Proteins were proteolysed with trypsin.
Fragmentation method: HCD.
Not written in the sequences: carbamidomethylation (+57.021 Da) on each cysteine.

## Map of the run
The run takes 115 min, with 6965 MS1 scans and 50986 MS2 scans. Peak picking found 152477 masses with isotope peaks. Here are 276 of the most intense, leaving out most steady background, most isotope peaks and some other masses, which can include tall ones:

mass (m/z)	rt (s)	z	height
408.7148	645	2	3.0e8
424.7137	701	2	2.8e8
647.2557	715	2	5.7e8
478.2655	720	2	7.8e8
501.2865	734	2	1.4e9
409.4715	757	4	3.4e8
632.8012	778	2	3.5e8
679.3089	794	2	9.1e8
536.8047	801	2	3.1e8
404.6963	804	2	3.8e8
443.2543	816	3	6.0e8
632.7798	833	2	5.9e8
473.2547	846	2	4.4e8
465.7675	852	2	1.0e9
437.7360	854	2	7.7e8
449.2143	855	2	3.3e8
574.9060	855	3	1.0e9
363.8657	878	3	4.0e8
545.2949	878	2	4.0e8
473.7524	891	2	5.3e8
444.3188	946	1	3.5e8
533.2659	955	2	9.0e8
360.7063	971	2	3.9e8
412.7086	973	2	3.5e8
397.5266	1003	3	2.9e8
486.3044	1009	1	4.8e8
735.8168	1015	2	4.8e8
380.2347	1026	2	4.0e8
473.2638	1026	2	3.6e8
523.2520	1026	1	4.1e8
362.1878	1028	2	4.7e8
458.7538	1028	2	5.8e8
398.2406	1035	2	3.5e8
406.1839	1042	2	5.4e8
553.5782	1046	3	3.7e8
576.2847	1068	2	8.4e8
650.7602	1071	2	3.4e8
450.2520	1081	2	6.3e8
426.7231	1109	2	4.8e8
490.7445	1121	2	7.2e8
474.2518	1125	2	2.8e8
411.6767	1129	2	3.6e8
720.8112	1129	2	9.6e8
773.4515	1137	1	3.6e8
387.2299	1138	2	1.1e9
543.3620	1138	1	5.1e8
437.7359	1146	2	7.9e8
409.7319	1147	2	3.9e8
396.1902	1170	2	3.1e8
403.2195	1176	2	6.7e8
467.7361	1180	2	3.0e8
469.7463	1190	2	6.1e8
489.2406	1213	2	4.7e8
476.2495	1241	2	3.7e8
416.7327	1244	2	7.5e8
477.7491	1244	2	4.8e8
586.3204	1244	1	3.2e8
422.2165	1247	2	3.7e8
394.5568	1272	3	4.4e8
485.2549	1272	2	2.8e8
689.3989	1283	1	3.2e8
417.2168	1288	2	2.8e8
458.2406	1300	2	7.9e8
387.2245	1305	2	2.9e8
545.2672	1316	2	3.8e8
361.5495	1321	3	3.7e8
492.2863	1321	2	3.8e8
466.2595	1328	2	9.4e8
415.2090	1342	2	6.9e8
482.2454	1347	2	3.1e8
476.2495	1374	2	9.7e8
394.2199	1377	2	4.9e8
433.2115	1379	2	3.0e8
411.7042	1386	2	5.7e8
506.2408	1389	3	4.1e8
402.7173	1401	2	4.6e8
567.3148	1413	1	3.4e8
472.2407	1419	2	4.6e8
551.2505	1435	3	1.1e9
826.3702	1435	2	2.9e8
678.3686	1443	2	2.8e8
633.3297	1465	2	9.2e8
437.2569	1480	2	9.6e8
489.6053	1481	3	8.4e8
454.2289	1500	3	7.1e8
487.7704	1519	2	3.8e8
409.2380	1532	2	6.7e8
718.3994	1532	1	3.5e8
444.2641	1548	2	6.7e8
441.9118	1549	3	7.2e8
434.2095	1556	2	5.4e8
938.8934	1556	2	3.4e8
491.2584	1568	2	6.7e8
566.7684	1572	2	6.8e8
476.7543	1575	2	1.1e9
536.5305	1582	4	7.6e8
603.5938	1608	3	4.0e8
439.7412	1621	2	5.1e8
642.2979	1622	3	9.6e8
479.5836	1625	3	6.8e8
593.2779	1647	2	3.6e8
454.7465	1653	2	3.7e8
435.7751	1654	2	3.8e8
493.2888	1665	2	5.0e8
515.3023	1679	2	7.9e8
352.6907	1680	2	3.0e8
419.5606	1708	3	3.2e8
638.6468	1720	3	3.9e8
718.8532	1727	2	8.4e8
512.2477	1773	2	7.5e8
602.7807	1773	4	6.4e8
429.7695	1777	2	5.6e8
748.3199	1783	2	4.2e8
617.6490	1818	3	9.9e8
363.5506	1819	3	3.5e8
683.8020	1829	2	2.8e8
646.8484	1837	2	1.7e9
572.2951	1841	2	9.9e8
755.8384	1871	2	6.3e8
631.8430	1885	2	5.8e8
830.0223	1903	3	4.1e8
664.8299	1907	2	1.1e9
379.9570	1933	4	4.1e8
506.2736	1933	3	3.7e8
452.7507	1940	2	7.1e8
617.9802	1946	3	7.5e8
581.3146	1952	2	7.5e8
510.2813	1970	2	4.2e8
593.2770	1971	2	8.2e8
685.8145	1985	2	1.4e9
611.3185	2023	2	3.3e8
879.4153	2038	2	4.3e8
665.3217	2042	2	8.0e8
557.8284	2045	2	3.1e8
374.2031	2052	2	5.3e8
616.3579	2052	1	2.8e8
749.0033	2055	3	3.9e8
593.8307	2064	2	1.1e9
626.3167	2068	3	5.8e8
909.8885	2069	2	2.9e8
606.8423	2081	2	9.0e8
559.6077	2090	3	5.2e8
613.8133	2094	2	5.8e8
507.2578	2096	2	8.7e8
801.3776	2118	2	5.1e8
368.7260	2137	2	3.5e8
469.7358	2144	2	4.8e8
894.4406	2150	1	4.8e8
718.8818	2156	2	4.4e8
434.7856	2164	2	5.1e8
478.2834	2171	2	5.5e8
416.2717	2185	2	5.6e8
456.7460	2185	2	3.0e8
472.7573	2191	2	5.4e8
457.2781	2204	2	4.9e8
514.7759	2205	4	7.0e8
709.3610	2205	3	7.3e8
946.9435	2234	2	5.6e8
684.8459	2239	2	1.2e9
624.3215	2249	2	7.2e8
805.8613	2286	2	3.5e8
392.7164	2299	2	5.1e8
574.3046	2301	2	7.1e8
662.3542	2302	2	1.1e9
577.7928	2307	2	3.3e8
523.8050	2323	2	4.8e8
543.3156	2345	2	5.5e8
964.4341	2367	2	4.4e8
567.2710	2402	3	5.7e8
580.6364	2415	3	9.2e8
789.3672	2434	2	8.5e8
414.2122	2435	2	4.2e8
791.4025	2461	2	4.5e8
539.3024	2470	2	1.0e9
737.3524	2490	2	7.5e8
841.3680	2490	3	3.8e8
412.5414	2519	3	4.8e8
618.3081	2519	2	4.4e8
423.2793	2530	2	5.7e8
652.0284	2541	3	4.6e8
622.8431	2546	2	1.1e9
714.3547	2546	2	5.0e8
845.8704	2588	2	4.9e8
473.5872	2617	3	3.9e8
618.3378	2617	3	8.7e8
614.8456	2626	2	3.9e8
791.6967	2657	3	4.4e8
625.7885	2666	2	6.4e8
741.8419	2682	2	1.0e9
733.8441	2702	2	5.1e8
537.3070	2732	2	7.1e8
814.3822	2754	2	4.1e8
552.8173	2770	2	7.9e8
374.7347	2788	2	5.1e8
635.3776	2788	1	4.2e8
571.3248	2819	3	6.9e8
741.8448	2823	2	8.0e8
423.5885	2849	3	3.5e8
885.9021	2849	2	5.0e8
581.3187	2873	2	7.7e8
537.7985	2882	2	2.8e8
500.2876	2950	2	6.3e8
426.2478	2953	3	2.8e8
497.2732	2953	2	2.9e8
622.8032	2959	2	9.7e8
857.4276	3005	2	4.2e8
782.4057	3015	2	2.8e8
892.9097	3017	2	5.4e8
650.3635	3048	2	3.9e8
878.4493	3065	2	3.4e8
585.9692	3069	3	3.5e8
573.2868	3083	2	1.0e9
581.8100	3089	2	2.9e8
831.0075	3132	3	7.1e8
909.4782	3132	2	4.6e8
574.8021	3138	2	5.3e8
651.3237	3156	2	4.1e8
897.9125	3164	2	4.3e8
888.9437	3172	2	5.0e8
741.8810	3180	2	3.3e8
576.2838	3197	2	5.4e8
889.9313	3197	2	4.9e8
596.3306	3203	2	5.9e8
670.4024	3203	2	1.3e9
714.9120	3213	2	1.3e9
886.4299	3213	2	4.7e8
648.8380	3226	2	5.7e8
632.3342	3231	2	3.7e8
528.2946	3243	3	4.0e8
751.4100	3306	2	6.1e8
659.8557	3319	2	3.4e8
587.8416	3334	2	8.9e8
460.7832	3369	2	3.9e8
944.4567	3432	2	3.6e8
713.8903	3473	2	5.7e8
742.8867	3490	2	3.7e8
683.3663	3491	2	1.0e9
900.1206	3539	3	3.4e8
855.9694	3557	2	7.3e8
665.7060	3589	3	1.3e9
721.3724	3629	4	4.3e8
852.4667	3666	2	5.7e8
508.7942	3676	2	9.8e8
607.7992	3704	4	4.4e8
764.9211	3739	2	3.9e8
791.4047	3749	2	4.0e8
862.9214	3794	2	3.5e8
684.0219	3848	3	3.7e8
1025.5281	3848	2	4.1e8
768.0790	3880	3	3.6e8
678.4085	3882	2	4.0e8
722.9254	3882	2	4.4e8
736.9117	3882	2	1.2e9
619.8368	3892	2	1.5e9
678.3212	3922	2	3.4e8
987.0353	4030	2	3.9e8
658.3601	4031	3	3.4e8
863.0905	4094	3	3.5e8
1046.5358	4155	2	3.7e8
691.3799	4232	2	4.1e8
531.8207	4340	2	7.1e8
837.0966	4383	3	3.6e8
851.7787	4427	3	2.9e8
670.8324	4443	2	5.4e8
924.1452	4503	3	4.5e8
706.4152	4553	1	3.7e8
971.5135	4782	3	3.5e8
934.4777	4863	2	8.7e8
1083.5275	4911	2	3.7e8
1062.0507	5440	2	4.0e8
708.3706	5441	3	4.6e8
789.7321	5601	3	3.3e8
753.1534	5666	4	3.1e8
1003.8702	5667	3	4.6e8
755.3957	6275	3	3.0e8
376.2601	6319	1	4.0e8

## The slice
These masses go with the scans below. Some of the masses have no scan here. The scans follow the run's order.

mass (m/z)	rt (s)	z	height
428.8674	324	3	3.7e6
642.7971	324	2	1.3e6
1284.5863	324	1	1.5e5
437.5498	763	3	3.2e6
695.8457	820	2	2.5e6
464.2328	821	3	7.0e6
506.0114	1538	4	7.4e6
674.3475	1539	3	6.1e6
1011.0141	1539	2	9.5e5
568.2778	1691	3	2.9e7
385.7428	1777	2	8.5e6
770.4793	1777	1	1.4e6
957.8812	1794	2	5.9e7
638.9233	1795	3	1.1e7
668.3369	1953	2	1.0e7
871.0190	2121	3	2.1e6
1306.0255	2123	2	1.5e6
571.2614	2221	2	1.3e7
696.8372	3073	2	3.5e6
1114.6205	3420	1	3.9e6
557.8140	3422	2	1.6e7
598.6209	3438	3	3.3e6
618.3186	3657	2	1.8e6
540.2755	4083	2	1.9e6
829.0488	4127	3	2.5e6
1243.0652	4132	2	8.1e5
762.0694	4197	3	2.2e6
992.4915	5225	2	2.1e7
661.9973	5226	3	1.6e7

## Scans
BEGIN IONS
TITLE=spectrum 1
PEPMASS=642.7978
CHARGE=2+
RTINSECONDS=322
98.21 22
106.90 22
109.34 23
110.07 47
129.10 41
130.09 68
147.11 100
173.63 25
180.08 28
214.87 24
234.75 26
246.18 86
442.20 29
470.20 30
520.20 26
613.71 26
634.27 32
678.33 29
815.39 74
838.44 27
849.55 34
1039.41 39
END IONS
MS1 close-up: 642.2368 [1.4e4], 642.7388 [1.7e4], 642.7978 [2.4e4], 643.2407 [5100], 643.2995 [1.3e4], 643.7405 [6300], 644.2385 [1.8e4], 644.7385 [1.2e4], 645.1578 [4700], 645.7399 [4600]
Marked peaks:
| m/z | ion |
|---|---|
| 147.11 | y_1 |
| 246.18 | y_2 |
| 815.39 | y_7 |
| 130.09 | y_1-NH3 |
| 110.07 | Imm-H |
| 129.10 | y_1-H2O |
| 1039.41 | b_10 |
| 634.27 | p-NH3^2 |
| 470.20 | b_5 |
| 442.20 | a_5 |
| 678.33 | y_6 |
| 520.20 | b_10^2 |
Hits:
1. SSASHHSESEVK [very likely, 90%]

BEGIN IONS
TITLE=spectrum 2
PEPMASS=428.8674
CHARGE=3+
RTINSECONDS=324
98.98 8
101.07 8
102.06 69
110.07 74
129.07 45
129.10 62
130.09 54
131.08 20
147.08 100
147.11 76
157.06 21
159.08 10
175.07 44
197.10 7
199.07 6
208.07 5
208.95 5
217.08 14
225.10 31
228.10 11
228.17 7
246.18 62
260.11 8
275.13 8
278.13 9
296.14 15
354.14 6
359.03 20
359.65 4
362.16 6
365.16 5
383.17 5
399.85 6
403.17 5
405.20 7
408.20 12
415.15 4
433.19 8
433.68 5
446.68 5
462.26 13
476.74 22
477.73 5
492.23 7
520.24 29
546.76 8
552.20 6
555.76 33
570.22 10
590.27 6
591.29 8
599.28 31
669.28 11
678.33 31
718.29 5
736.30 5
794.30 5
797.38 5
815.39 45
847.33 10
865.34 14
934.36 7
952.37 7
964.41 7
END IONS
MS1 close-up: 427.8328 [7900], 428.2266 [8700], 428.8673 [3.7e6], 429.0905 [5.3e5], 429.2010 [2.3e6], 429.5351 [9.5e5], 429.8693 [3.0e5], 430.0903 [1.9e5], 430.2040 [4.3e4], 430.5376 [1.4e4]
The same neutral mass as scan 1, at another charge and at about the same time. Recurring here: scan 1's y_1, y_2, y_6 and y_7.
Marked peaks:
| m/z | ion |
|---|---|
| 147.08 | a_2 |
| 147.11 | y_1 |
| 110.07 | Imm-H |
| 102.06 | Imm-E |
| 246.18 | y_2 |
| 129.10 | y_1-H2O |
| 130.09 | y_1-NH3 |
| 815.39 | y_7 |
| 175.07 | b_2 |
| 555.76 | y_10^2 |
| 599.28 | y_11^2 |
| 225.10 | int. SH |
| 678.33 | y_6 |
| 520.24 | y_9^2 |
| 157.06 | b_2-H2O |
| 131.08 | int. SA-CO |
| 296.14 | int. ASH |
| 217.08 | int. SE |
| 462.26 | y_4 |
| 408.20 | y_7^2 |
| 228.10 | b_3-H2O |
| 159.08 | int. SA |
| 278.13 | int. ASH-H2O |
| 591.29 | y_5 |
| 433.19 | int. ASHH |
| 275.13 | int. HH |
| 546.76 | y_10-H2O^2 |
| 228.17 | y_2-H2O |
| 197.10 | int. SH-CO |
| 590.27 | y_11-H2O^2 |
| 354.14 | int. HSE |
| 199.07 | int. SE-H2O |
| 399.85 | y_11^3 |
| 362.16 | int. SHH |
| 383.17 | int. SASH |
| 797.38 | y_7-H2O |
| 403.17 | b_8-H2O^2 |
| 446.68 | b_9-H2O^2 |
Hits:
1. SSASHHSESEVK [near certain, 99%]

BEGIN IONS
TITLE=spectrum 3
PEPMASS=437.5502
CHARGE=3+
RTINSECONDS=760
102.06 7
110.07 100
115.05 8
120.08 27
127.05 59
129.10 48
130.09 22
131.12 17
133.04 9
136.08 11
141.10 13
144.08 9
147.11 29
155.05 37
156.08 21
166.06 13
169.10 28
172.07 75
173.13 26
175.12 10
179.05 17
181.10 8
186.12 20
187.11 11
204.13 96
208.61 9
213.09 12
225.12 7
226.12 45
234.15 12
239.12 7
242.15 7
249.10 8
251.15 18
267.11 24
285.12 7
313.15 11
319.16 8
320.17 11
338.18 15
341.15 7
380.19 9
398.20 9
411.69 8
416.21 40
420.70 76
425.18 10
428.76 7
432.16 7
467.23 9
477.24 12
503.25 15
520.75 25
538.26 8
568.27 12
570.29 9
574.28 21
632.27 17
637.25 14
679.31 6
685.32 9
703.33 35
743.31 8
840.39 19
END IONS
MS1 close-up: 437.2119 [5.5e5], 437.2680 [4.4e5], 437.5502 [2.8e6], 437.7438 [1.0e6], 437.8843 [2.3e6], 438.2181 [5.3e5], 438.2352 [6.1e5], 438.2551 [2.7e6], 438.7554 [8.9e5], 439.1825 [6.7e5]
Marked peaks:
| m/z | ion |
|---|---|
| 110.07 | Imm-H |
| 204.13 | y_2 |
| 420.70 | y_8^2 |
| 172.07 | b_2 |
| 129.10 | y_1-H2O |
| 416.21 | y_4 |
| 155.05 | b_2-NH3 |
| 703.33 | y_7 |
| 147.11 | y_1 |
| 520.75 | y_10^2 |
| 267.11 | int. HE |
| 130.09 | y_1-NH3 |
| 574.28 | y_6 |
| 186.12 | y_2-H2O |
| 840.39 | y_8 |
| 251.15 | int. IH |
| 503.25 | y_5 |
| 338.18 | int. SIH |
| 213.09 | int. PD |
| 477.24 | y_9^2 |
| 187.11 | y_2-NH3 |
| 320.17 | int. SIH-H2O |
| 425.18 | int. HEAS |
| 380.19 | int. IHE |
| 467.23 | int. SIHE |
| 208.61 | y_4^2 |
| 570.29 | y_11^2 |
| 685.32 | y_7-H2O |
| 398.20 | y_4-H2O |
| 144.08 | a_2 |
| 319.16 | y_3 |
| 411.69 | y_8-H2O^2 |
| 249.10 | int. HE-H2O |
| 341.15 | b_4-NH3 |
| 102.06 | Imm-E |
| 239.12 | int. HE-CO |
Hits:
1. GNVSIHEASPDGK [near certain, 99%]

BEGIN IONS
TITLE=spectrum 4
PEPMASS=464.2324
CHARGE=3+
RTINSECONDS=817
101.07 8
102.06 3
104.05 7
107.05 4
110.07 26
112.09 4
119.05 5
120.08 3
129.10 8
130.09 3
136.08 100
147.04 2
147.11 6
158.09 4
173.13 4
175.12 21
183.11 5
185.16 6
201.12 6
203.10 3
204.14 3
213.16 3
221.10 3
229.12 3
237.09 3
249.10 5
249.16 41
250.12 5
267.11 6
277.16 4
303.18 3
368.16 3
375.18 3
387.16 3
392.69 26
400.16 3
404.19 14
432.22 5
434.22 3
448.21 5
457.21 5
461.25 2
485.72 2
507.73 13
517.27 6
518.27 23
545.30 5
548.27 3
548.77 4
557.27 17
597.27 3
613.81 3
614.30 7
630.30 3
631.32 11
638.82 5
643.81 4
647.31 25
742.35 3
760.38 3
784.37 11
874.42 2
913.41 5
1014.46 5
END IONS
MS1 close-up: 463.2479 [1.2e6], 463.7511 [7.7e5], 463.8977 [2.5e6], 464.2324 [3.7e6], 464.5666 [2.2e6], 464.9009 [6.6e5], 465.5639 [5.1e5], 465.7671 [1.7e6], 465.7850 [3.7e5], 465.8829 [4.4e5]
Marked peaks:
| m/z | ion |
|---|---|
| 136.08 | Imm-Y |
| 175.12 | y_1 |
| 404.19 | y_3 |
| 631.32 | y_5 |
| 101.07 | Imm-Q |
| 517.27 | y_4 |
| 250.12 | a_2 |
| 638.82 | y_10^2 |
| 112.09 | Imm-R-NH3 |
| 158.09 | y_1-NH3 |
| 760.38 | b_6 |
| 387.16 | y_3-NH3 |
| 434.22 | b_3 |
| 874.42 | b_7 |
Hits:
1. NYRPTQNLNDR [very likely, 95%]
Looks chimeric with: YIVTEHEGSQAR, charge 3, m/z 463.90; its peaks: b_2 277.16, y_5 518.27, y_6 647.31, y_7 784.37, y_9 1014.46

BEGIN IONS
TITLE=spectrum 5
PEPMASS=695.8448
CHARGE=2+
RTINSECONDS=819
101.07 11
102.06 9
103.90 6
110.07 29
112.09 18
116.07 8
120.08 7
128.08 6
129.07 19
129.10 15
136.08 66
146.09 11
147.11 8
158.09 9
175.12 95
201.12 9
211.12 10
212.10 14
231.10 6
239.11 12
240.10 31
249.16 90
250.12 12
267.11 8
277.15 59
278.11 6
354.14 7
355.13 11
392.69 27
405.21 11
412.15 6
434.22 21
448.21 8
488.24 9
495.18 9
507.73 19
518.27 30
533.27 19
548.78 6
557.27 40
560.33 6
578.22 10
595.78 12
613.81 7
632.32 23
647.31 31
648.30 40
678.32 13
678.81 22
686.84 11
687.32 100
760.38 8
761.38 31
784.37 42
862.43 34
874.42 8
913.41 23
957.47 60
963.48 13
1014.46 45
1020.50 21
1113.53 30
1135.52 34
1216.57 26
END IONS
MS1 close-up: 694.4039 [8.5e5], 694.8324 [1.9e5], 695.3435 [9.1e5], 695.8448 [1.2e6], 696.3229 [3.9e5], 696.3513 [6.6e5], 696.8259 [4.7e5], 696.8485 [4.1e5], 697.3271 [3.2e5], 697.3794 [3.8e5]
Marked peaks:
| m/z | ion |
|---|---|
| 175.12 | y_1 |
| 249.16 | a_2 |
| 136.08 | Imm-Y |
| 277.15 | b_2 |
| 1014.46 | y_9 |
| 784.37 | y_7 |
| 557.27 | y_10^2 |
| 647.31 | y_6 |
| 1113.53 | y_10 |
| 518.27 | y_5 |
| 110.07 | Imm-H |
| 392.69 | y_7^2 |
| 913.41 | y_8 |
| 507.73 | y_9^2 |
| 112.09 | Imm-R-NH3 |
| 239.11 | int. EH-CO |
| 101.07 | Imm-Q |
| 102.06 | Imm-E |
| 201.12 | int. VT |
| 158.09 | y_1-NH3 |
| 267.11 | int. EH |
| 613.81 | y_11^2 |
| 231.10 | int. TE |
Hits:
1. YIVTEHEGSQAR via the M+1 peak [very likely, 90%]
2. NYRPTQNLNDR [long shot, 5%]
Different peptides fit this precursor.
Looks chimeric with: QQDGTTLDQTER, charge 2, m/z 696.32; its peaks: y_3 405.21, y_4 533.27, y_5 648.30, y_6 761.38, y_7 862.43, y_8 963.48, y_9 1020.50, y_10 1135.52

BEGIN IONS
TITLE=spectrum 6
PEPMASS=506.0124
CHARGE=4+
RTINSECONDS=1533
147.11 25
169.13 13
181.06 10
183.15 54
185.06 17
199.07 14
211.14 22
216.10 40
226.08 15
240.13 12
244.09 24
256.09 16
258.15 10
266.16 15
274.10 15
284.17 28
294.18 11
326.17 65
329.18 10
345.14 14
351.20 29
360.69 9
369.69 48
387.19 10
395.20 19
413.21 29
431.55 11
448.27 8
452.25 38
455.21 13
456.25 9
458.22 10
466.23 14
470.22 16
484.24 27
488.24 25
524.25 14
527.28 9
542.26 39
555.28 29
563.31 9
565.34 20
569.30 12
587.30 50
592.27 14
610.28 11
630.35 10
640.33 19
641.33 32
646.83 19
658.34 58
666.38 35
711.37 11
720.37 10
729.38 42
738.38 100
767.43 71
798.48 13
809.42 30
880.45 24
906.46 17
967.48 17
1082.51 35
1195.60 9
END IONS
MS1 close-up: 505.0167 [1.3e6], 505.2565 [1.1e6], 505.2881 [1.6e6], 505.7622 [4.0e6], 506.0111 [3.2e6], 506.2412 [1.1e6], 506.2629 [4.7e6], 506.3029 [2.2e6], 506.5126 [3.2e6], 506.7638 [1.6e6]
Marked peaks:
| m/z | ion |
|---|---|
| 738.38 | y_6 |
| 326.17 | int. PLD |
| 658.34 | b_6 |
| 183.15 | int. PL-CO |
| 587.30 | b_5 |
| 369.69 | y_6^2 |
| 729.38 | b_7 |
| 542.26 | y_4 |
| 1082.51 | y_10 |
| 641.33 | y_5 |
| 809.42 | y_7 |
| 555.28 | int. PLDSAA |
| 413.21 | int. PLDS |
| 284.17 | y_2 |
| 484.24 | y_9^2 |
| 147.11 | y_1 |
| 488.24 | b_4 |
| 880.45 | y_8 |
| 211.14 | int. PL |
| 640.33 | b_6-H2O |
| 646.83 | y_12^2 |
| 967.48 | y_9 |
| 470.22 | b_4-H2O |
| 256.09 | int. DSA-H2O |
| 266.16 | y_2-H2O |
| 274.10 | int. DSA |
| 524.25 | y_4-H2O |
| 345.14 | int. DSAA |
| 592.27 | int. PVEEH |
| 455.21 | int. PVEE |
| 569.30 | b_5-H2O |
| 240.13 | b_2-H2O |
| 431.55 | y_12^3 |
| 711.37 | b_7-H2O |
| 720.37 | y_6-H2O |
| 630.35 | a_6 |
| 258.15 | b_2 |
| 387.19 | b_3 |
| 1195.60 | y_11 |
| 360.69 | y_6-H2O^2 |
Hits:
1. KEETVAAPLDSAAPVEEHK [near certain, 99%]

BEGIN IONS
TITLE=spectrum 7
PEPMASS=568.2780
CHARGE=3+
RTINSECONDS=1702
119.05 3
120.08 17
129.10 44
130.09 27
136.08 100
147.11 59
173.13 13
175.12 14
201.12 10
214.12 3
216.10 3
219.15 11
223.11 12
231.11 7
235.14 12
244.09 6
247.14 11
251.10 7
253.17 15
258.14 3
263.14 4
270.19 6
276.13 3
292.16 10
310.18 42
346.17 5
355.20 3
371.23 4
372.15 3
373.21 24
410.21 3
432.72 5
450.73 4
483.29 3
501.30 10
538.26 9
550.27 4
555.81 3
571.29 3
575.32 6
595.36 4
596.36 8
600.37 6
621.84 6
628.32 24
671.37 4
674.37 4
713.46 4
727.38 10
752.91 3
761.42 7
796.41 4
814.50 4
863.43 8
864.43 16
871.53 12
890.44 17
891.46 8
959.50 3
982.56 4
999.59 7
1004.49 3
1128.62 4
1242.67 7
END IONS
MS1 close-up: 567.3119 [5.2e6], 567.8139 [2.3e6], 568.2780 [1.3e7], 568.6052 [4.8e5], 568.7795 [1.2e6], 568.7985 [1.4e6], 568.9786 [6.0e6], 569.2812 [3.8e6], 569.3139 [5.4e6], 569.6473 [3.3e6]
Marked peaks: none
Hits: not identified

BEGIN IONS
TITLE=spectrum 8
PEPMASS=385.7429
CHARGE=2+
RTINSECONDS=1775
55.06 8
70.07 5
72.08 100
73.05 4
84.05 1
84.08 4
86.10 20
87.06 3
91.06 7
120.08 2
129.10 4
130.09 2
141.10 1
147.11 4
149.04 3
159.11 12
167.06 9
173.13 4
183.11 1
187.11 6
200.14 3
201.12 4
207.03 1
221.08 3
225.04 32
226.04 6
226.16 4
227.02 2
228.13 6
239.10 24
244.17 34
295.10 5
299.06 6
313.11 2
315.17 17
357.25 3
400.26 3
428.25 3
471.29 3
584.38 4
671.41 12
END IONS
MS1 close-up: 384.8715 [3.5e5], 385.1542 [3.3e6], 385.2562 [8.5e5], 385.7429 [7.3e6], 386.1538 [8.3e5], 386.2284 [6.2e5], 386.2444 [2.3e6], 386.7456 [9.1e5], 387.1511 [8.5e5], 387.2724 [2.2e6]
Marked peaks:
| m/z | ion |
|---|---|
| 72.08 | Imm-V |
| 244.17 | y_2 |
| 86.10 | Imm-L/I |
| 315.17 | int. SIN |
| 671.41 | y_6 |
| 159.11 | a_2 |
| 187.11 | b_2 |
| 228.13 | int. IN |
| 70.07 | Imm-P |
| 173.13 | int. SI-CO |
| 584.38 | y_5 |
| 147.11 | y_1 |
| 201.12 | int. SI |
| 226.16 | y_2-H2O |
| 129.10 | y_1-H2O |
| 84.08 | Imm-K-NH3 |
| 471.29 | y_4 |
| 200.14 | int. IN-CO |
| 428.25 | int. SINI |
| 87.06 | Imm-N |
| 357.25 | y_3 |
| 130.09 | y_1-NH3 |
| 183.11 | int. SI-H2O |
Hits:
1. VSINIPK [very likely, 95%]

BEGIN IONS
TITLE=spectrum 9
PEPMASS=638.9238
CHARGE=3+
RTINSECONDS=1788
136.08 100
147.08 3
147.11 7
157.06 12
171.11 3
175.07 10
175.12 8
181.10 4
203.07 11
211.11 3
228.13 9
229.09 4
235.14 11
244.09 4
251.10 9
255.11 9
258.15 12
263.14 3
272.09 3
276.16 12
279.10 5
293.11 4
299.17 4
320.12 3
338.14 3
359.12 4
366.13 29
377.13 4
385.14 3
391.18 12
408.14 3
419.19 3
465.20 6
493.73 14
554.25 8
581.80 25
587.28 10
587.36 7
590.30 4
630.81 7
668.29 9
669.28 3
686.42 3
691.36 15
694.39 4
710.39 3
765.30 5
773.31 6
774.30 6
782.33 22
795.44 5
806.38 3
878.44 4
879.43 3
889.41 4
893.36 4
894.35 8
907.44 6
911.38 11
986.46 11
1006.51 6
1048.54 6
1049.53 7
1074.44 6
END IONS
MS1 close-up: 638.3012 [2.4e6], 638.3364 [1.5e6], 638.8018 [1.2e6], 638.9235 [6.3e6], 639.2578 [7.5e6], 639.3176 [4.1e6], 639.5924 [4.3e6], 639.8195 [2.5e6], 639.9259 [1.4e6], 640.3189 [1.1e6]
Marked peaks:
| m/z | ion |
|---|---|
| 136.08 | Imm-Y |
| 366.13 | b_3 |
| 782.33 | y_6 |
| 276.16 | y_2 |
| 391.18 | y_3 |
| 258.15 | y_2-H2O |
| 235.14 | int. YV-CO |
| 203.07 | b_2 |
| 911.38 | y_7 |
| 175.07 | a_2 |
| 668.29 | y_5 |
| 251.10 | int. DY-CO |
| 554.25 | y_4 |
| 894.35 | y_7-NH3 |
| 147.11 | y_1 |
| 465.20 | b_4 |
| 1074.44 | y_8 |
| 765.30 | y_6-NH3 |
| 279.10 | int. DY |
| 893.36 | y_7-H2O |
| 377.13 | int. SSSD |
| 293.11 | int. YE |
| 244.09 | int. EN |
| 229.09 | int. NN |
| 263.14 | int. YV |
| 408.14 | int. DYE |
| 338.14 | a_3 |
Hits:
1. SDYVSSSDYENNYDEK [near certain, 99%]

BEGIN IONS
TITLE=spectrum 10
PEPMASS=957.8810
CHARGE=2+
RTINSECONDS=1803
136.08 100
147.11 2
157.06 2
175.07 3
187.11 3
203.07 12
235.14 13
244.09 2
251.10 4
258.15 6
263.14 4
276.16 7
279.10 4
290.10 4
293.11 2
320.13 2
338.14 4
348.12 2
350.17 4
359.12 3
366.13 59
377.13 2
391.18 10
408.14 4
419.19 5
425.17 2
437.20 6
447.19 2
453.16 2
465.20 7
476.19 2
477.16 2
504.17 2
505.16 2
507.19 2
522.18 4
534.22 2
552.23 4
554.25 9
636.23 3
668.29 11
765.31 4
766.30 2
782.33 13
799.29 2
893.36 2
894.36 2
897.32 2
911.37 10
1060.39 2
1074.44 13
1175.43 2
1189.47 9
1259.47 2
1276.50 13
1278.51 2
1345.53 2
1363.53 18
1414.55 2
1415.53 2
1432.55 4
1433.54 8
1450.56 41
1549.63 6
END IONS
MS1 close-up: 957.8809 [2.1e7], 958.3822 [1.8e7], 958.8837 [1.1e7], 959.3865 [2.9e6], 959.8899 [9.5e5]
The same neutral mass as scan 9, at another charge and at about the same time. The peaks in common include that scan's y_1, y_2, y_3, y_4, y_5, y_6, y_7 and y_8.
Marked peaks:
| m/z | ion |
|---|---|
| 136.08 | Imm-Y |
| 366.13 | b_3 |
| 1450.56 | y_12 |
| 1363.53 | y_11 |
| 1276.50 | y_10 |
| 782.33 | y_6 |
| 235.14 | int. YV-CO |
| 1074.44 | y_8 |
| 203.07 | b_2 |
| 668.29 | y_5 |
| 911.37 | y_7 |
| 391.18 | y_3 |
| 554.25 | y_4 |
| 1189.47 | y_9 |
| 1433.54 | y_12-NH3 |
| 276.16 | y_2 |
| 465.20 | b_4 |
| 437.20 | a_4 |
| 1549.63 | y_13 |
| 258.15 | y_2-H2O |
| 263.14 | int. YV |
| 408.14 | int. DYE |
| 251.10 | int. DY-CO |
| 350.17 | int. YVS |
| 1432.55 | y_12-H2O |
| 279.10 | int. DY |
| 522.18 | int. DYEN |
| 338.14 | a_3 |
| 290.10 | int. SSD |
| 765.31 | y_6-NH3 |
| 552.23 | b_5 |
| 175.07 | a_2 |
| 187.11 | int. VS |
| 147.11 | y_1 |
| 453.16 | int. SSDY |
| 348.12 | b_3-H2O |
| 1345.53 | y_11-H2O |
| 244.09 | int. EN |
| 377.13 | int. SSSD |
| 1259.47 | y_10-NH3 |
| 293.11 | int. YE |
| 534.22 | b_5-H2O |
| 893.36 | y_7-H2O |
| 447.19 | b_4-H2O |
Hits:
1. SDYVSSSDYENNYDEK [near certain, 99%]

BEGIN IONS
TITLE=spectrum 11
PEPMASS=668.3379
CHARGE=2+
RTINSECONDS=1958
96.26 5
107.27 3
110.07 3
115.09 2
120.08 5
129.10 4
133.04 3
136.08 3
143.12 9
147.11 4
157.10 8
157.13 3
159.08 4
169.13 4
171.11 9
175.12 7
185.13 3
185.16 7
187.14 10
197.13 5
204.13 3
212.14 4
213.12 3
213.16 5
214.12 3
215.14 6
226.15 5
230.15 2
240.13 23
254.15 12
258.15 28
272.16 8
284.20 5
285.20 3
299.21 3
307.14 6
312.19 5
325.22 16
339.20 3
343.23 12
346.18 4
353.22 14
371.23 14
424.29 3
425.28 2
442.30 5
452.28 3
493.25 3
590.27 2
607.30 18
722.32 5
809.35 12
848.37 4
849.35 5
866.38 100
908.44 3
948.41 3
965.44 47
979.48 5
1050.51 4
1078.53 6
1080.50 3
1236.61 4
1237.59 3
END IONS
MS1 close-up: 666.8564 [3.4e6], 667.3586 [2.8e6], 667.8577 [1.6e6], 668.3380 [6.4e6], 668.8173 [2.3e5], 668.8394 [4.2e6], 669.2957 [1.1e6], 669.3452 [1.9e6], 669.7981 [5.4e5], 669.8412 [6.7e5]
Marked peaks:
| m/z | ion |
|---|---|
| 866.38 | y_8 |
| 965.44 | y_9 |
| 258.15 | b_3 |
| 240.13 | b_3-H2O |
| 607.30 | y_5 |
| 353.22 | b_4-H2O |
| 371.23 | b_4 |
| 809.35 | y_7 |
| 254.15 | int. GTL-H2O |
| 343.23 | a_4 |
| 187.14 | int. TL-CO |
| 157.10 | b_2 |
| 272.16 | int. GTL |
| 185.16 | int. LV-CO |
| 175.12 | y_1 |
| 215.14 | int. TL |
| 1078.53 | y_10 |
| 722.32 | y_6 |
| 197.13 | int. TL-H2O |
| 120.08 | Imm-F |
| 849.35 | y_8-NH3 |
| 213.16 | int. LV |
| 848.37 | y_8-H2O |
| 129.10 | a_2 |
| 346.18 | y_3 |
| 1236.61 | y_12 |
| 159.08 | int. GT |
| 452.28 | b_5-H2O |
| 493.25 | y_4 |
| 230.15 | a_3 |
| 590.27 | y_5-NH3 |
Hits:
1. VGTLVGSDNFGNR [near certain, 99%]

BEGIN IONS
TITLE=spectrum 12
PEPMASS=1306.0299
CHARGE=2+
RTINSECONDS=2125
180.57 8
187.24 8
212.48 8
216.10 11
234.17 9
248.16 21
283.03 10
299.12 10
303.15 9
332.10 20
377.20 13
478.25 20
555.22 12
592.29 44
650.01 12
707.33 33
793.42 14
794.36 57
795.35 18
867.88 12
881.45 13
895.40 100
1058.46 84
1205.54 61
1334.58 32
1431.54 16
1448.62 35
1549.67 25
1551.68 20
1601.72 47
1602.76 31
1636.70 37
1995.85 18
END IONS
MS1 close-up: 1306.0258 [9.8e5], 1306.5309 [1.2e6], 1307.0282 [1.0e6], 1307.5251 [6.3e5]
Marked peaks:
| m/z | ion |
|---|---|
| 895.40 | y_8 |
| 1058.46 | y_9 |
| 1205.54 | y_10 |
| 794.36 | y_7 |
| 592.29 | y_5 |
| 1636.70 | y_14 |
| 1448.62 | y_12 |
| 707.33 | y_6 |
| 1334.58 | y_11 |
| 1549.67 | y_13 |
| 248.16 | y_2 |
| 332.10 | int. CGN |
| 478.25 | y_4 |
| 377.20 | y_3 |
| 216.10 | int. TN |
| 303.15 | a_3 |
Hits:
1. GLCGNNDDESTNEFYTSDNTETK [near certain, 99%]

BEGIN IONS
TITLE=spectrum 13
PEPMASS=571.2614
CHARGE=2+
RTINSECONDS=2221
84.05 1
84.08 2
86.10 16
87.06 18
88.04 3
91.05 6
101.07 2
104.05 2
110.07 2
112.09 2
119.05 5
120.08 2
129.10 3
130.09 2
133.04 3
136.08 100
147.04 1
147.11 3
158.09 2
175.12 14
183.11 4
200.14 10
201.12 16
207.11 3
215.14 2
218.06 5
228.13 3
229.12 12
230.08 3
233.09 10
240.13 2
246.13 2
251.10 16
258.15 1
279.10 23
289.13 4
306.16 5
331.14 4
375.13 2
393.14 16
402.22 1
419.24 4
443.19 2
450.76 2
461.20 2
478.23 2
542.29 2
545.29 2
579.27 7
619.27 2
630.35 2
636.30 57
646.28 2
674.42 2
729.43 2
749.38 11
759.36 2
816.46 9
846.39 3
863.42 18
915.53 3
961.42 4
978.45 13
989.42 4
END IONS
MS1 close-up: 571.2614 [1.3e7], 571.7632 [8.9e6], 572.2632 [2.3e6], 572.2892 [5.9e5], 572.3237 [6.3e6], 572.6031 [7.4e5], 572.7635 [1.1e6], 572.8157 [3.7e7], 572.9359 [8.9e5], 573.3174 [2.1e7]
Marked peaks:
| m/z | ion |
|---|---|
| 136.08 | Imm-Y |
| 636.30 | y_5 |
| 279.10 | b_2 |
| 87.06 | Imm-N |
| 863.42 | y_7 |
| 86.10 | Imm-L/I |
| 251.10 | a_2 |
| 393.14 | b_3 |
| 175.12 | y_1 |
| 978.45 | y_8 |
| 749.38 | y_6 |
| 200.14 | int. NI-CO |
| 579.27 | y_4 |
| 306.16 | y_2 |
| 218.06 | int. GC |
| 289.13 | y_2-NH3 |
| 419.24 | y_3 |
| 331.14 | int. IGC |
| 961.42 | y_8-NH3 |
| 230.08 | int. DN |
| 846.39 | y_7-NH3 |
| 88.04 | Imm-D |
| 133.04 | Imm-C(cam) |
| 228.13 | int. NI |
| 104.05 | Imm-M |
| 619.27 | y_5-NH3 |
| 158.09 | y_1-NH3 |
| 375.13 | b_3-H2O |
| 112.09 | Imm-R-NH3 |
| 402.22 | y_3-NH3 |
Hits:
1. YDNIGCIMR [near certain, 99%]

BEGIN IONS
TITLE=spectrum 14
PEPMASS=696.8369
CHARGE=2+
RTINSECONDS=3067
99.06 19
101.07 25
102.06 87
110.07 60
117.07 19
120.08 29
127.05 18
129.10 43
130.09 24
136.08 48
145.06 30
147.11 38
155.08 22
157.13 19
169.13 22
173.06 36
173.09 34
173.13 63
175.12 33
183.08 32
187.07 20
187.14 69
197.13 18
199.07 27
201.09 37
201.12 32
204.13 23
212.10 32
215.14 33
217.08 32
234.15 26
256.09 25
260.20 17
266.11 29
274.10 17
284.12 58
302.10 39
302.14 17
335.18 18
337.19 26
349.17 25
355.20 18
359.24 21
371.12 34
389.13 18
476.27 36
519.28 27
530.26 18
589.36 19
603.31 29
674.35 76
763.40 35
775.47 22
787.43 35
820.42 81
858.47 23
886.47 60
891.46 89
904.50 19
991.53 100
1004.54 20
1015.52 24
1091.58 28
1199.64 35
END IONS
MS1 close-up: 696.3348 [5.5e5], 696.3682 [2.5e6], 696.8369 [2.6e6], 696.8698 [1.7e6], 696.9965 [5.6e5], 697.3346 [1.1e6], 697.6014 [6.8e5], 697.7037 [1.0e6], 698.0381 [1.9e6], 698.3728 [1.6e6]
Marked peaks:
| m/z | ion |
|---|---|
| 891.46 | y_9 |
| 102.06 | Imm-E |
| 820.42 | y_8 |
| 129.10 | y_1-H2O |
| 302.10 | b_3 |
| 147.11 | y_1 |
| 173.06 | b_2 |
| 763.40 | y_7 |
| 371.12 | b_4-H2O |
| 145.06 | a_2 |
| 120.08 | Imm-F |
| 1091.58 | y_11 |
| 519.28 | y_5 |
| 234.15 | y_2 |
| 349.17 | y_3 |
| 130.09 | y_1-NH3 |
| 1004.54 | y_10 |
| 389.13 | b_4 |
| 530.26 | int. PFGLD |
| 274.10 | a_3 |
Hits:
1. DGESLAGPFGLDSK [near certain, 99%]
Looks chimeric with: EATVSESVLSELK, charge 2, m/z 696.37; its peaks: b_2 201.09, y_2 260.20, b_3 302.14, y_4 476.27, y_8 904.50, y_9 991.53

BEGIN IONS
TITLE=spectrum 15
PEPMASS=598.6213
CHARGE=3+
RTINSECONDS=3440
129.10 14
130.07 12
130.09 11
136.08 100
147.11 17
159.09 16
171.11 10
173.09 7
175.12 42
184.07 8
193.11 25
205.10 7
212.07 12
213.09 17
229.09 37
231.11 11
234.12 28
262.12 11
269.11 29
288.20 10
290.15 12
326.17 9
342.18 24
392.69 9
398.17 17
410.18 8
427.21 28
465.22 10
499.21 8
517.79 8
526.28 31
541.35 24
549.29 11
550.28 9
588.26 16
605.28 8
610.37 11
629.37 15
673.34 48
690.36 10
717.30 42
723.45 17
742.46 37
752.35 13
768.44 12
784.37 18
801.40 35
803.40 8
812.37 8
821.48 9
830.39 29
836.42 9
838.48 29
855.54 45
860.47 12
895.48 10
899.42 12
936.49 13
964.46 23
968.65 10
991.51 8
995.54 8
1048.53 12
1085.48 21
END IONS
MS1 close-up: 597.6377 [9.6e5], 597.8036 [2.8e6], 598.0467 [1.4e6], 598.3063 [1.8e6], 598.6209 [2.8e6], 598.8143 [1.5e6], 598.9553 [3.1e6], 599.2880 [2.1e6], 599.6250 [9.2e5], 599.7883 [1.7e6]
Marked peaks:
| m/z | ion |
|---|---|
| 136.08 | Imm-Y |
| 673.34 | y_5 |
| 717.30 | b_6 |
| 175.12 | y_1 |
| 801.40 | y_6 |
| 526.28 | y_4 |
| 269.11 | b_2 |
| 830.39 | b_7 |
| 427.21 | y_3 |
| 964.46 | y_7 |
| 784.37 | y_6-NH3 |
| 398.17 | b_3-H2O |
| 588.26 | b_5 |
| 290.15 | y_2 |
| 392.69 | y_6-NH3^2 |
| 499.21 | b_4-H2O |
| 812.37 | b_7-H2O |
| 410.18 | y_3-NH3 |
| 173.09 | int. TA |
Hits:
1. HMFTAELYQFVHDR [near certain, 99%]

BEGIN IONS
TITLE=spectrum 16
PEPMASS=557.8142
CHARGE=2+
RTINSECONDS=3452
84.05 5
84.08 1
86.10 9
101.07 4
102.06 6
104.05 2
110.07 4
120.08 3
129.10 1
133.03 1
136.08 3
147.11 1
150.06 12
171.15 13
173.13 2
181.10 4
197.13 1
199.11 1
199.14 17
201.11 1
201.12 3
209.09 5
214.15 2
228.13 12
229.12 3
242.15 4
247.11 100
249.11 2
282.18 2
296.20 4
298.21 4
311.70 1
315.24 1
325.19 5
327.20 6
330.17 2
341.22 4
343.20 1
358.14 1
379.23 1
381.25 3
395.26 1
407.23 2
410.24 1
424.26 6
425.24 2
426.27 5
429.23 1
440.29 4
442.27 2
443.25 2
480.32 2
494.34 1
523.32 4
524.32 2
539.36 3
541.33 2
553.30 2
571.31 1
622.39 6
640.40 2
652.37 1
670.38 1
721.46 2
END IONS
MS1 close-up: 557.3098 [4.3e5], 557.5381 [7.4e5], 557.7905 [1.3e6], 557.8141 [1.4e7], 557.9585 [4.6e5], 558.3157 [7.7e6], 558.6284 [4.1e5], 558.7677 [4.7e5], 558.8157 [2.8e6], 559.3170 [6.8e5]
Marked peaks:
| m/z | ion |
|---|---|
| 247.11 | y_2 |
| 199.14 | b_2 |
| 171.15 | a_2 |
| 150.06 | y_1 |
| 228.13 | int. VQ |
| 86.10 | Imm-L/I |
| 622.39 | b_6-H2O |
| 102.06 | Imm-E |
| 327.20 | int. VVQ |
| 84.05 | Imm-E-H2O |
| 426.27 | b_4 |
| 325.19 | int. QLT-H2O |
| 341.22 | int. VQL |
| 298.21 | b_3 |
| 242.15 | int. QL |
| 101.07 | Imm-Q |
| 440.29 | int. VVQL |
| 201.12 | int. TV |
| 229.12 | int. VE |
| 539.36 | b_5 |
| 104.05 | Imm-M |
| 330.17 | int. TVE |
| 721.46 | b_7-H2O |
| 640.40 | b_6 |
| 173.13 | int. TV-CO |
| 442.27 | int. VQLT |
| 214.15 | int. QL-CO |
| 443.25 | int. LTVE |
| 343.20 | int. QLT |
| 358.14 | y_3-H2O |
Hits:
1. VVVQLTVEPM [near certain, 99%]

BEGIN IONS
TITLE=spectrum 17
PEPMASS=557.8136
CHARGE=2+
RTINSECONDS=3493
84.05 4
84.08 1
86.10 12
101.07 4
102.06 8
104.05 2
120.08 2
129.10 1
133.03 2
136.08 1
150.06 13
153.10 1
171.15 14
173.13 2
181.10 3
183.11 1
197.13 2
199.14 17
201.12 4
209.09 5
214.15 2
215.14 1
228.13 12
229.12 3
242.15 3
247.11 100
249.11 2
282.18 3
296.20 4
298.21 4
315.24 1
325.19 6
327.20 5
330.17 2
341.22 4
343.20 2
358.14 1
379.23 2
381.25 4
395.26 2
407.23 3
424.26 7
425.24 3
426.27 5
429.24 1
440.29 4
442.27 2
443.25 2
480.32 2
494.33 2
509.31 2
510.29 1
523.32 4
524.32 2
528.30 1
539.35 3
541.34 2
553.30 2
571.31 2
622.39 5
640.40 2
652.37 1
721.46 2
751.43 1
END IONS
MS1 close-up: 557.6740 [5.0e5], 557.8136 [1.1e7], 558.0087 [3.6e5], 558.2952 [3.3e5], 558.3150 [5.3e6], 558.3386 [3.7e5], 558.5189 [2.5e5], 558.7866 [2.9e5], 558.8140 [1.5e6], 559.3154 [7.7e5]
The same precursor as scan 16. Shared peaks include that scan's b_2, b_3, b_4, b_5, b_6, y_1 and y_2.
Marked peaks:
| m/z | ion |
|---|---|
| 247.11 | y_2 |
| 199.14 | b_2 |
| 171.15 | a_2 |
| 150.06 | y_1 |
| 228.13 | int. VQ |
| 86.10 | Imm-L/I |
| 102.06 | Imm-E |
| 325.19 | int. QLT-H2O |
| 622.39 | b_6-H2O |
| 327.20 | int. VVQ |
| 426.27 | b_4 |
| 298.21 | b_3 |
| 341.22 | int. VQL |
| 84.05 | Imm-E-H2O |
| 440.29 | int. VVQL |
| 201.12 | int. TV |
| 101.07 | Imm-Q |
| 229.12 | int. VE |
| 242.15 | int. QL |
| 539.35 | b_5 |
| 104.05 | Imm-M |
| 640.40 | b_6 |
| 721.46 | b_7-H2O |
| 330.17 | int. TVE |
| 442.27 | int. VQLT |
| 173.13 | int. TV-CO |
| 343.20 | int. QLT |
| 214.15 | int. QL-CO |
| 197.13 | int. LT-H2O |
| 443.25 | int. LTVE |
| 215.14 | int. LT |
| 358.14 | y_3-H2O |
| 183.11 | int. TV-H2O |
Hits:
1. VVVQLTVEPM [near certain, 99%]

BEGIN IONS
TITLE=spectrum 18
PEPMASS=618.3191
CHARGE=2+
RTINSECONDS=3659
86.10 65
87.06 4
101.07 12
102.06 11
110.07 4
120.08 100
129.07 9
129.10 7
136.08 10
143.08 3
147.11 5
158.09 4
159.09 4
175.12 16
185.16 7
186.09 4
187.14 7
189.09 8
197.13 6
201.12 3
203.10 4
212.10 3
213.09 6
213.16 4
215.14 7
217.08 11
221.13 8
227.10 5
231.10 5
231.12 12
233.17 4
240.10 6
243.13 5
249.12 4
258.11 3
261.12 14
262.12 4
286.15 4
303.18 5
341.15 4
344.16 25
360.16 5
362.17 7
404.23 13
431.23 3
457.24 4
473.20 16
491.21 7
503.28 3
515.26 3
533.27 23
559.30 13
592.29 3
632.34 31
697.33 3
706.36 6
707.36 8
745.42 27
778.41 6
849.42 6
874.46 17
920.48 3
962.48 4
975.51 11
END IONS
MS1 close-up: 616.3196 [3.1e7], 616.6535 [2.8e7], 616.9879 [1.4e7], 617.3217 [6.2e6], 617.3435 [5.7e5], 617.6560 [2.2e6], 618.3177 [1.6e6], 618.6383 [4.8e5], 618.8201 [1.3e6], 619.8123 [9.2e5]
Marked peaks:
| m/z | ion |
|---|---|
| 120.08 | Imm-F |
| 86.10 | Imm-L/I |
| 632.34 | y_5 |
| 745.42 | y_6 |
| 344.16 | b_3-H2O |
| 533.27 | y_4 |
| 874.46 | y_7 |
| 473.20 | b_4-H2O |
| 175.12 | y_1 |
| 261.12 | b_2 |
| 404.23 | y_3 |
| 101.07 | Imm-Q |
| 102.06 | Imm-E |
| 975.51 | y_8 |
| 221.13 | int. FT-CO |
| 491.21 | b_4 |
| 215.14 | int. EL-CO |
| 185.16 | int. LV-CO |
| 362.17 | b_3 |
| 213.09 | int. TE-H2O |
| 231.10 | int. TE |
| 243.13 | int. EL |
| 303.18 | y_2 |
| 286.15 | y_2-NH3 |
| 158.09 | y_1-NH3 |
| 203.10 | int. TE-CO |
| 213.16 | int. LV |
| 249.12 | int. FT |
| 515.26 | y_4-H2O |
Hits:
1. (+42.01)-AFTELVETQR [near certain, 99%]

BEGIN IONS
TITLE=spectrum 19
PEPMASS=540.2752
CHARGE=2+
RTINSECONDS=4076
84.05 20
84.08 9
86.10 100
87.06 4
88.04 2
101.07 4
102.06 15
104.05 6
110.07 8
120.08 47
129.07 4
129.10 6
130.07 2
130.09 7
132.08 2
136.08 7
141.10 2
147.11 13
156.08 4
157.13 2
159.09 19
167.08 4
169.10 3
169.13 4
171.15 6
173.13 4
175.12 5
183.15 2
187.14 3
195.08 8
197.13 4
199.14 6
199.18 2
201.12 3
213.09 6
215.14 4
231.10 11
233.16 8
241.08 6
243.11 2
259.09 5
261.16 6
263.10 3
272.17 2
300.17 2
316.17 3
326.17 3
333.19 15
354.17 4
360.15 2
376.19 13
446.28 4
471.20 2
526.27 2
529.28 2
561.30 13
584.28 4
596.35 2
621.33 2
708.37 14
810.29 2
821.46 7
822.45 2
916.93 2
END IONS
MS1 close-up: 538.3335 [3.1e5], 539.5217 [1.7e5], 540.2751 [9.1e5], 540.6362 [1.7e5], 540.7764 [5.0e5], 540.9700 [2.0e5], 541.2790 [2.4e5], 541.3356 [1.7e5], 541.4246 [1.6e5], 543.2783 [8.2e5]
Marked peaks:
| m/z | ion |
|---|---|
| 86.10 | Imm-L/I |
| 120.08 | Imm-F |
| 84.05 | Imm-E-H2O |
| 159.09 | Imm-W |
| 333.19 | y_2 |
| 102.06 | a_1 |
| 708.37 | y_5 |
| 376.19 | int. LFD |
| 561.30 | y_4 |
| 147.11 | y_1 |
| 231.10 | a_2 |
| 84.08 | Imm-K-NH3 |
| 233.16 | int. LF-CO |
| 130.09 | y_1-NH3 |
| 821.46 | y_6 |
| 129.10 | y_1-H2O |
| 241.08 | b_2-H2O |
| 261.16 | int. LF |
| 259.09 | b_2 |
| 446.28 | y_3 |
| 354.17 | b_3-H2O |
| 316.17 | y_2-NH3 |
| 263.10 | int. FD |
| 300.17 | int. LW |
| 88.04 | Imm-D |
Hits:
1. EELFDLWK [near certain, 99%]

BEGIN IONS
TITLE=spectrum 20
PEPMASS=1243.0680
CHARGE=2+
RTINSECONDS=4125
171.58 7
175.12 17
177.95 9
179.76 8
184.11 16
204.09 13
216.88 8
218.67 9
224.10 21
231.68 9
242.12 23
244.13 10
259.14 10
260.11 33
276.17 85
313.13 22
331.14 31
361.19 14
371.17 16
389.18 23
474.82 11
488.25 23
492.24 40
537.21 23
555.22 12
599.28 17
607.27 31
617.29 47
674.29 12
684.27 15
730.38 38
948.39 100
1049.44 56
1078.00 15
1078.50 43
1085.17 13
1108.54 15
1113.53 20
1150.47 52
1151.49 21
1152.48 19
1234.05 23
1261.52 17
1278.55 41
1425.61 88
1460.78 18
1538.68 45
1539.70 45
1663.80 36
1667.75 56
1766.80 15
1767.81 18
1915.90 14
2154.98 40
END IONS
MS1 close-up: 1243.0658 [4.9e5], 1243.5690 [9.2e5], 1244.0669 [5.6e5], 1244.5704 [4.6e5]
Marked peaks:
| m/z | ion |
|---|---|
| 948.39 | y_8 |
| 1425.61 | y_12 |
| 276.17 | y_2 |
| 1667.75 | y_14 |
| 1049.44 | y_9 |
| 1150.47 | y_10 |
| 617.29 | int. PGSFVE |
| 1538.68 | y_13 |
| 1278.55 | y_11 |
| 2154.98 | y_19 |
| 492.24 | y_4 |
| 260.11 | b_2 |
| 331.14 | b_3 |
| 607.27 | y_5 |
| 1234.05 | p-H2O^2 |
| 242.12 | int. PGS |
| 488.25 | int. PGSFV |
| 389.18 | int. PGSF |
| 313.13 | b_3-H2O |
| 224.10 | int. PGS-H2O |
| 1113.53 | y_20^2 |
| 1767.81 | y_15 isotope |
| 175.12 | y_1 |
| 1261.52 | y_11-NH3 |
| 1078.00 | y_19^2 |
| 1766.80 | y_15 |
| 555.22 | b_6-NH3 |
| 259.14 | y_2-NH3 |
Hits:
1. QMAPGSFVEIFQTTPEDDTDTR [near certain, 99%]

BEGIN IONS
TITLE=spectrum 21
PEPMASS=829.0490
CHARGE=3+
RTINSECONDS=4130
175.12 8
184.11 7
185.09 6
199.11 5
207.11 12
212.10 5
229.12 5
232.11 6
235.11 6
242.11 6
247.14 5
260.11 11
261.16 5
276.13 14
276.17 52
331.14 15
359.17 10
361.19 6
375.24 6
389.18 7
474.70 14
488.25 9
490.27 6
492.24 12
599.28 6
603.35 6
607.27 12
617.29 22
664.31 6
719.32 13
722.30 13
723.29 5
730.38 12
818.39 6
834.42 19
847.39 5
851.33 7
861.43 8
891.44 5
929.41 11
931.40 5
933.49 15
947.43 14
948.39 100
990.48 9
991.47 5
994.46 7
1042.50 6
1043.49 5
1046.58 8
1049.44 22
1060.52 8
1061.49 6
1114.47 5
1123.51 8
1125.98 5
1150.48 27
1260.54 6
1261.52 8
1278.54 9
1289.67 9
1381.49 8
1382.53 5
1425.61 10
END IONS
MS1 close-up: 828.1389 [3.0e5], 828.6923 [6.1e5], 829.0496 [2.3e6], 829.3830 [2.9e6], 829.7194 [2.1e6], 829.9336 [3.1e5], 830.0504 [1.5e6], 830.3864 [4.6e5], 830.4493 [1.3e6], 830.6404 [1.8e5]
The same neutral mass as scan 20, at another charge and at about the same time. Recurring here: scan 20's y_2, y_4, y_5, y_8, y_9, y_10, y_11 and y_12.
Marked peaks:
| m/z | ion |
|---|---|
| 948.39 | y_8 |
| 276.17 | y_2 |
| 1150.48 | y_10 |
| 617.29 | int. PGSFVE |
| 1049.44 | y_9 |
| 331.14 | b_3 |
| 947.43 | b_9 |
| 276.13 | int. FQ |
| 474.70 | y_8^2 |
| 719.32 | b_7 |
| 722.30 | y_6 |
| 492.24 | y_4 |
| 607.27 | y_5 |
| 260.11 | b_2 |
| 929.41 | b_9-H2O |
| 1425.61 | y_12 |
| 1278.54 | y_11 |
| 488.25 | int. PGSFV |
| 1060.52 | b_10 |
| 175.12 | y_1 |
| 1261.52 | y_11-NH3 |
| 851.33 | y_7 |
| 389.18 | int. PGSF |
| 818.39 | b_8 |
| 1260.54 | y_11-H2O |
| 1042.50 | b_10-H2O |
| 242.11 | int. PGS |
| 232.11 | a_2 |
| 229.12 | int. VE |
| 1043.49 | b_10-NH3 |
| 261.16 | int. IF |
| 247.14 | int. FV |
| 199.11 | int. TP |
Hits:
1. QMAPGSFVEIFQTTPEDDTDTR [near certain, 99%]
Looks chimeric with: SFEDEDREEDEIEEELDSIR, charge 3, m/z 828.69; its peaks: b_2 235.11, y_3 375.24, y_4 490.27, y_7 861.43, b_11 1381.49

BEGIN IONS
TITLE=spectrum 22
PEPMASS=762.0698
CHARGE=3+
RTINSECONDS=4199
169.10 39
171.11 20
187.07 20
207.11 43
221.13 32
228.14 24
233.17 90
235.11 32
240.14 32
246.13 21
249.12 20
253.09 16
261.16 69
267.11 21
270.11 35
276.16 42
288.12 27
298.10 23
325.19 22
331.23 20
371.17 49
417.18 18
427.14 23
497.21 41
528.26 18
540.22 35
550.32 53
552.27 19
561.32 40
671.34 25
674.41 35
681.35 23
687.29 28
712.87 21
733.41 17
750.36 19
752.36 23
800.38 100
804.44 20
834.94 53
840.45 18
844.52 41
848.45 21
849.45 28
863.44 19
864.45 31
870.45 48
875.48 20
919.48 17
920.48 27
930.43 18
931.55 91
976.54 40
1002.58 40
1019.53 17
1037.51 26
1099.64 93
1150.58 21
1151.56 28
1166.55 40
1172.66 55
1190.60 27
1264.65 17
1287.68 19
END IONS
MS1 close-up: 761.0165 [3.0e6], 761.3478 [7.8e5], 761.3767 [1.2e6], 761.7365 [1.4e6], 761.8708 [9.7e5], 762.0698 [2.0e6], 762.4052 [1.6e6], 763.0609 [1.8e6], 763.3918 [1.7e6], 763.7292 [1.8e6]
Marked peaks:
| m/z | ion |
|---|---|
| 800.38 | b_6 |
| 1099.64 | y_11 |
| 931.55 | y_9 |
| 233.17 | a_2 |
| 261.16 | b_2 |
| 550.32 | y_11^2 |
| 844.52 | y_8 |
| 561.32 | y_5 |
| 1002.58 | y_10 |
| 1166.55 | b_9-H2O |
| 674.41 | y_6 |
| 540.22 | int. ICHE |
| 671.34 | b_5 |
| 427.14 | int. CHE |
| 331.23 | y_3 |
| 733.41 | y_14-H2O^2 |
Hits:
1. IFICHEPWTPASGLLTEALK via the M+1 peak [near certain, 99%]

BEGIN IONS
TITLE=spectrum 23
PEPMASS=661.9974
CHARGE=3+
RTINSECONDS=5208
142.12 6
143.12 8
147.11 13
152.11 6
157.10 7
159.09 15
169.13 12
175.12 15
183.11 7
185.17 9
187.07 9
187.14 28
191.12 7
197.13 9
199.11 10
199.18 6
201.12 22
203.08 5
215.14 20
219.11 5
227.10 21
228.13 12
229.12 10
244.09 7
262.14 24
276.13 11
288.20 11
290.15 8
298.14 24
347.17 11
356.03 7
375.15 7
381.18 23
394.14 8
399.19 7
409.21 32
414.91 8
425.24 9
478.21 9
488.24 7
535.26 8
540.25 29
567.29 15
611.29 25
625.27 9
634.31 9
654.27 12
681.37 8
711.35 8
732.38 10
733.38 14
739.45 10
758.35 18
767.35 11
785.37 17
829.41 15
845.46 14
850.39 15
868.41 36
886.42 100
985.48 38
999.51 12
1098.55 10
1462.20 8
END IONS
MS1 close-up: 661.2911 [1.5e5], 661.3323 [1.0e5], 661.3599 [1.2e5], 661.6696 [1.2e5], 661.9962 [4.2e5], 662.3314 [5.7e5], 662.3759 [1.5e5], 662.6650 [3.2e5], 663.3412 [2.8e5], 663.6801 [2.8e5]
Marked peaks:
| m/z | ion |
|---|---|
| 886.42 | b_9 |
| 985.48 | y_9 |
| 868.41 | b_9-H2O |
| 409.21 | y_3 |
| 540.25 | y_4 |
| 187.14 | a_2 |
| 611.29 | y_5 |
| 298.14 | int. PEA |
| 262.14 | y_2 |
| 227.10 | int. PE |
| 215.14 | b_2 |
| 758.35 | y_6 |
| 785.37 | b_8 |
| 147.11 | y_1 |
| 228.13 | int. VGA |
| 999.51 | b_10 |
| 276.13 | int. GAF |
| 347.17 | int. GAFA |
| 199.11 | int. PE-CO |
| 197.13 | b_2-H2O |
| 394.14 | int. MFD |
| 290.15 | int. AFA |
| 191.12 | int. AF-CO |
| 488.24 | b_5 |
| 375.15 | int. TGTD |
| 399.19 | int. PEAT |
| 157.10 | int. VG |
| 219.11 | int. AF |
| 203.08 | int. AM |
Hits:
1. LTGTDPEATIVGAFAMFDK [near certain, 99%]

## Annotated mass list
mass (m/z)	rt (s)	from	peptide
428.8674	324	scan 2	SSASHHSESEVK
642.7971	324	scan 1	SSASHHSESEVK
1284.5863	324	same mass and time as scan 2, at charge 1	SSASHHSESEVK
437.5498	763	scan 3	GNVSIHEASPDGK
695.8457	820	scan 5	YIVTEHEGSQAR via the M+1 peak
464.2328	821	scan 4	NYRPTQNLNDR
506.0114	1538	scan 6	KEETVAAPLDSAAPVEEHK
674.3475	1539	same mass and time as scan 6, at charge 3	KEETVAAPLDSAAPVEEHK
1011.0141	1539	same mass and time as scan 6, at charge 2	KEETVAAPLDSAAPVEEHK
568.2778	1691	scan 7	unlabelled
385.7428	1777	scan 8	VSINIPK
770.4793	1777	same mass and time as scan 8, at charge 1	VSINIPK
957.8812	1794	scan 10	SDYVSSSDYENNYDEK
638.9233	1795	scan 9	SDYVSSSDYENNYDEK
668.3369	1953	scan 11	VGTLVGSDNFGNR
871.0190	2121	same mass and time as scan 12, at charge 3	GLCGNNDDESTNEFYTSDNTETK
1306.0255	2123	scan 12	GLCGNNDDESTNEFYTSDNTETK
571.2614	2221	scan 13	YDNIGCIMR
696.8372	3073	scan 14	DGESLAGPFGLDSK
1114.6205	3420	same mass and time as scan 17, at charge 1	VVVQLTVEPM
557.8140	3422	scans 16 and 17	VVVQLTVEPM
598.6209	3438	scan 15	HMFTAELYQFVHDR
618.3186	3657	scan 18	(+42.01)-AFTELVETQR
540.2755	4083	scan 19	EELFDLWK
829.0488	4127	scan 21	QMAPGSFVEIFQTTPEDDTDTR
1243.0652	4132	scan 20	QMAPGSFVEIFQTTPEDDTDTR
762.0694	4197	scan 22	IFICHEPWTPASGLLTEALK via the M+1 peak
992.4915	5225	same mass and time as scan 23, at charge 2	LTGTDPEATIVGAFAMFDK
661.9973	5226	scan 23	LTGTDPEATIVGAFAMFDK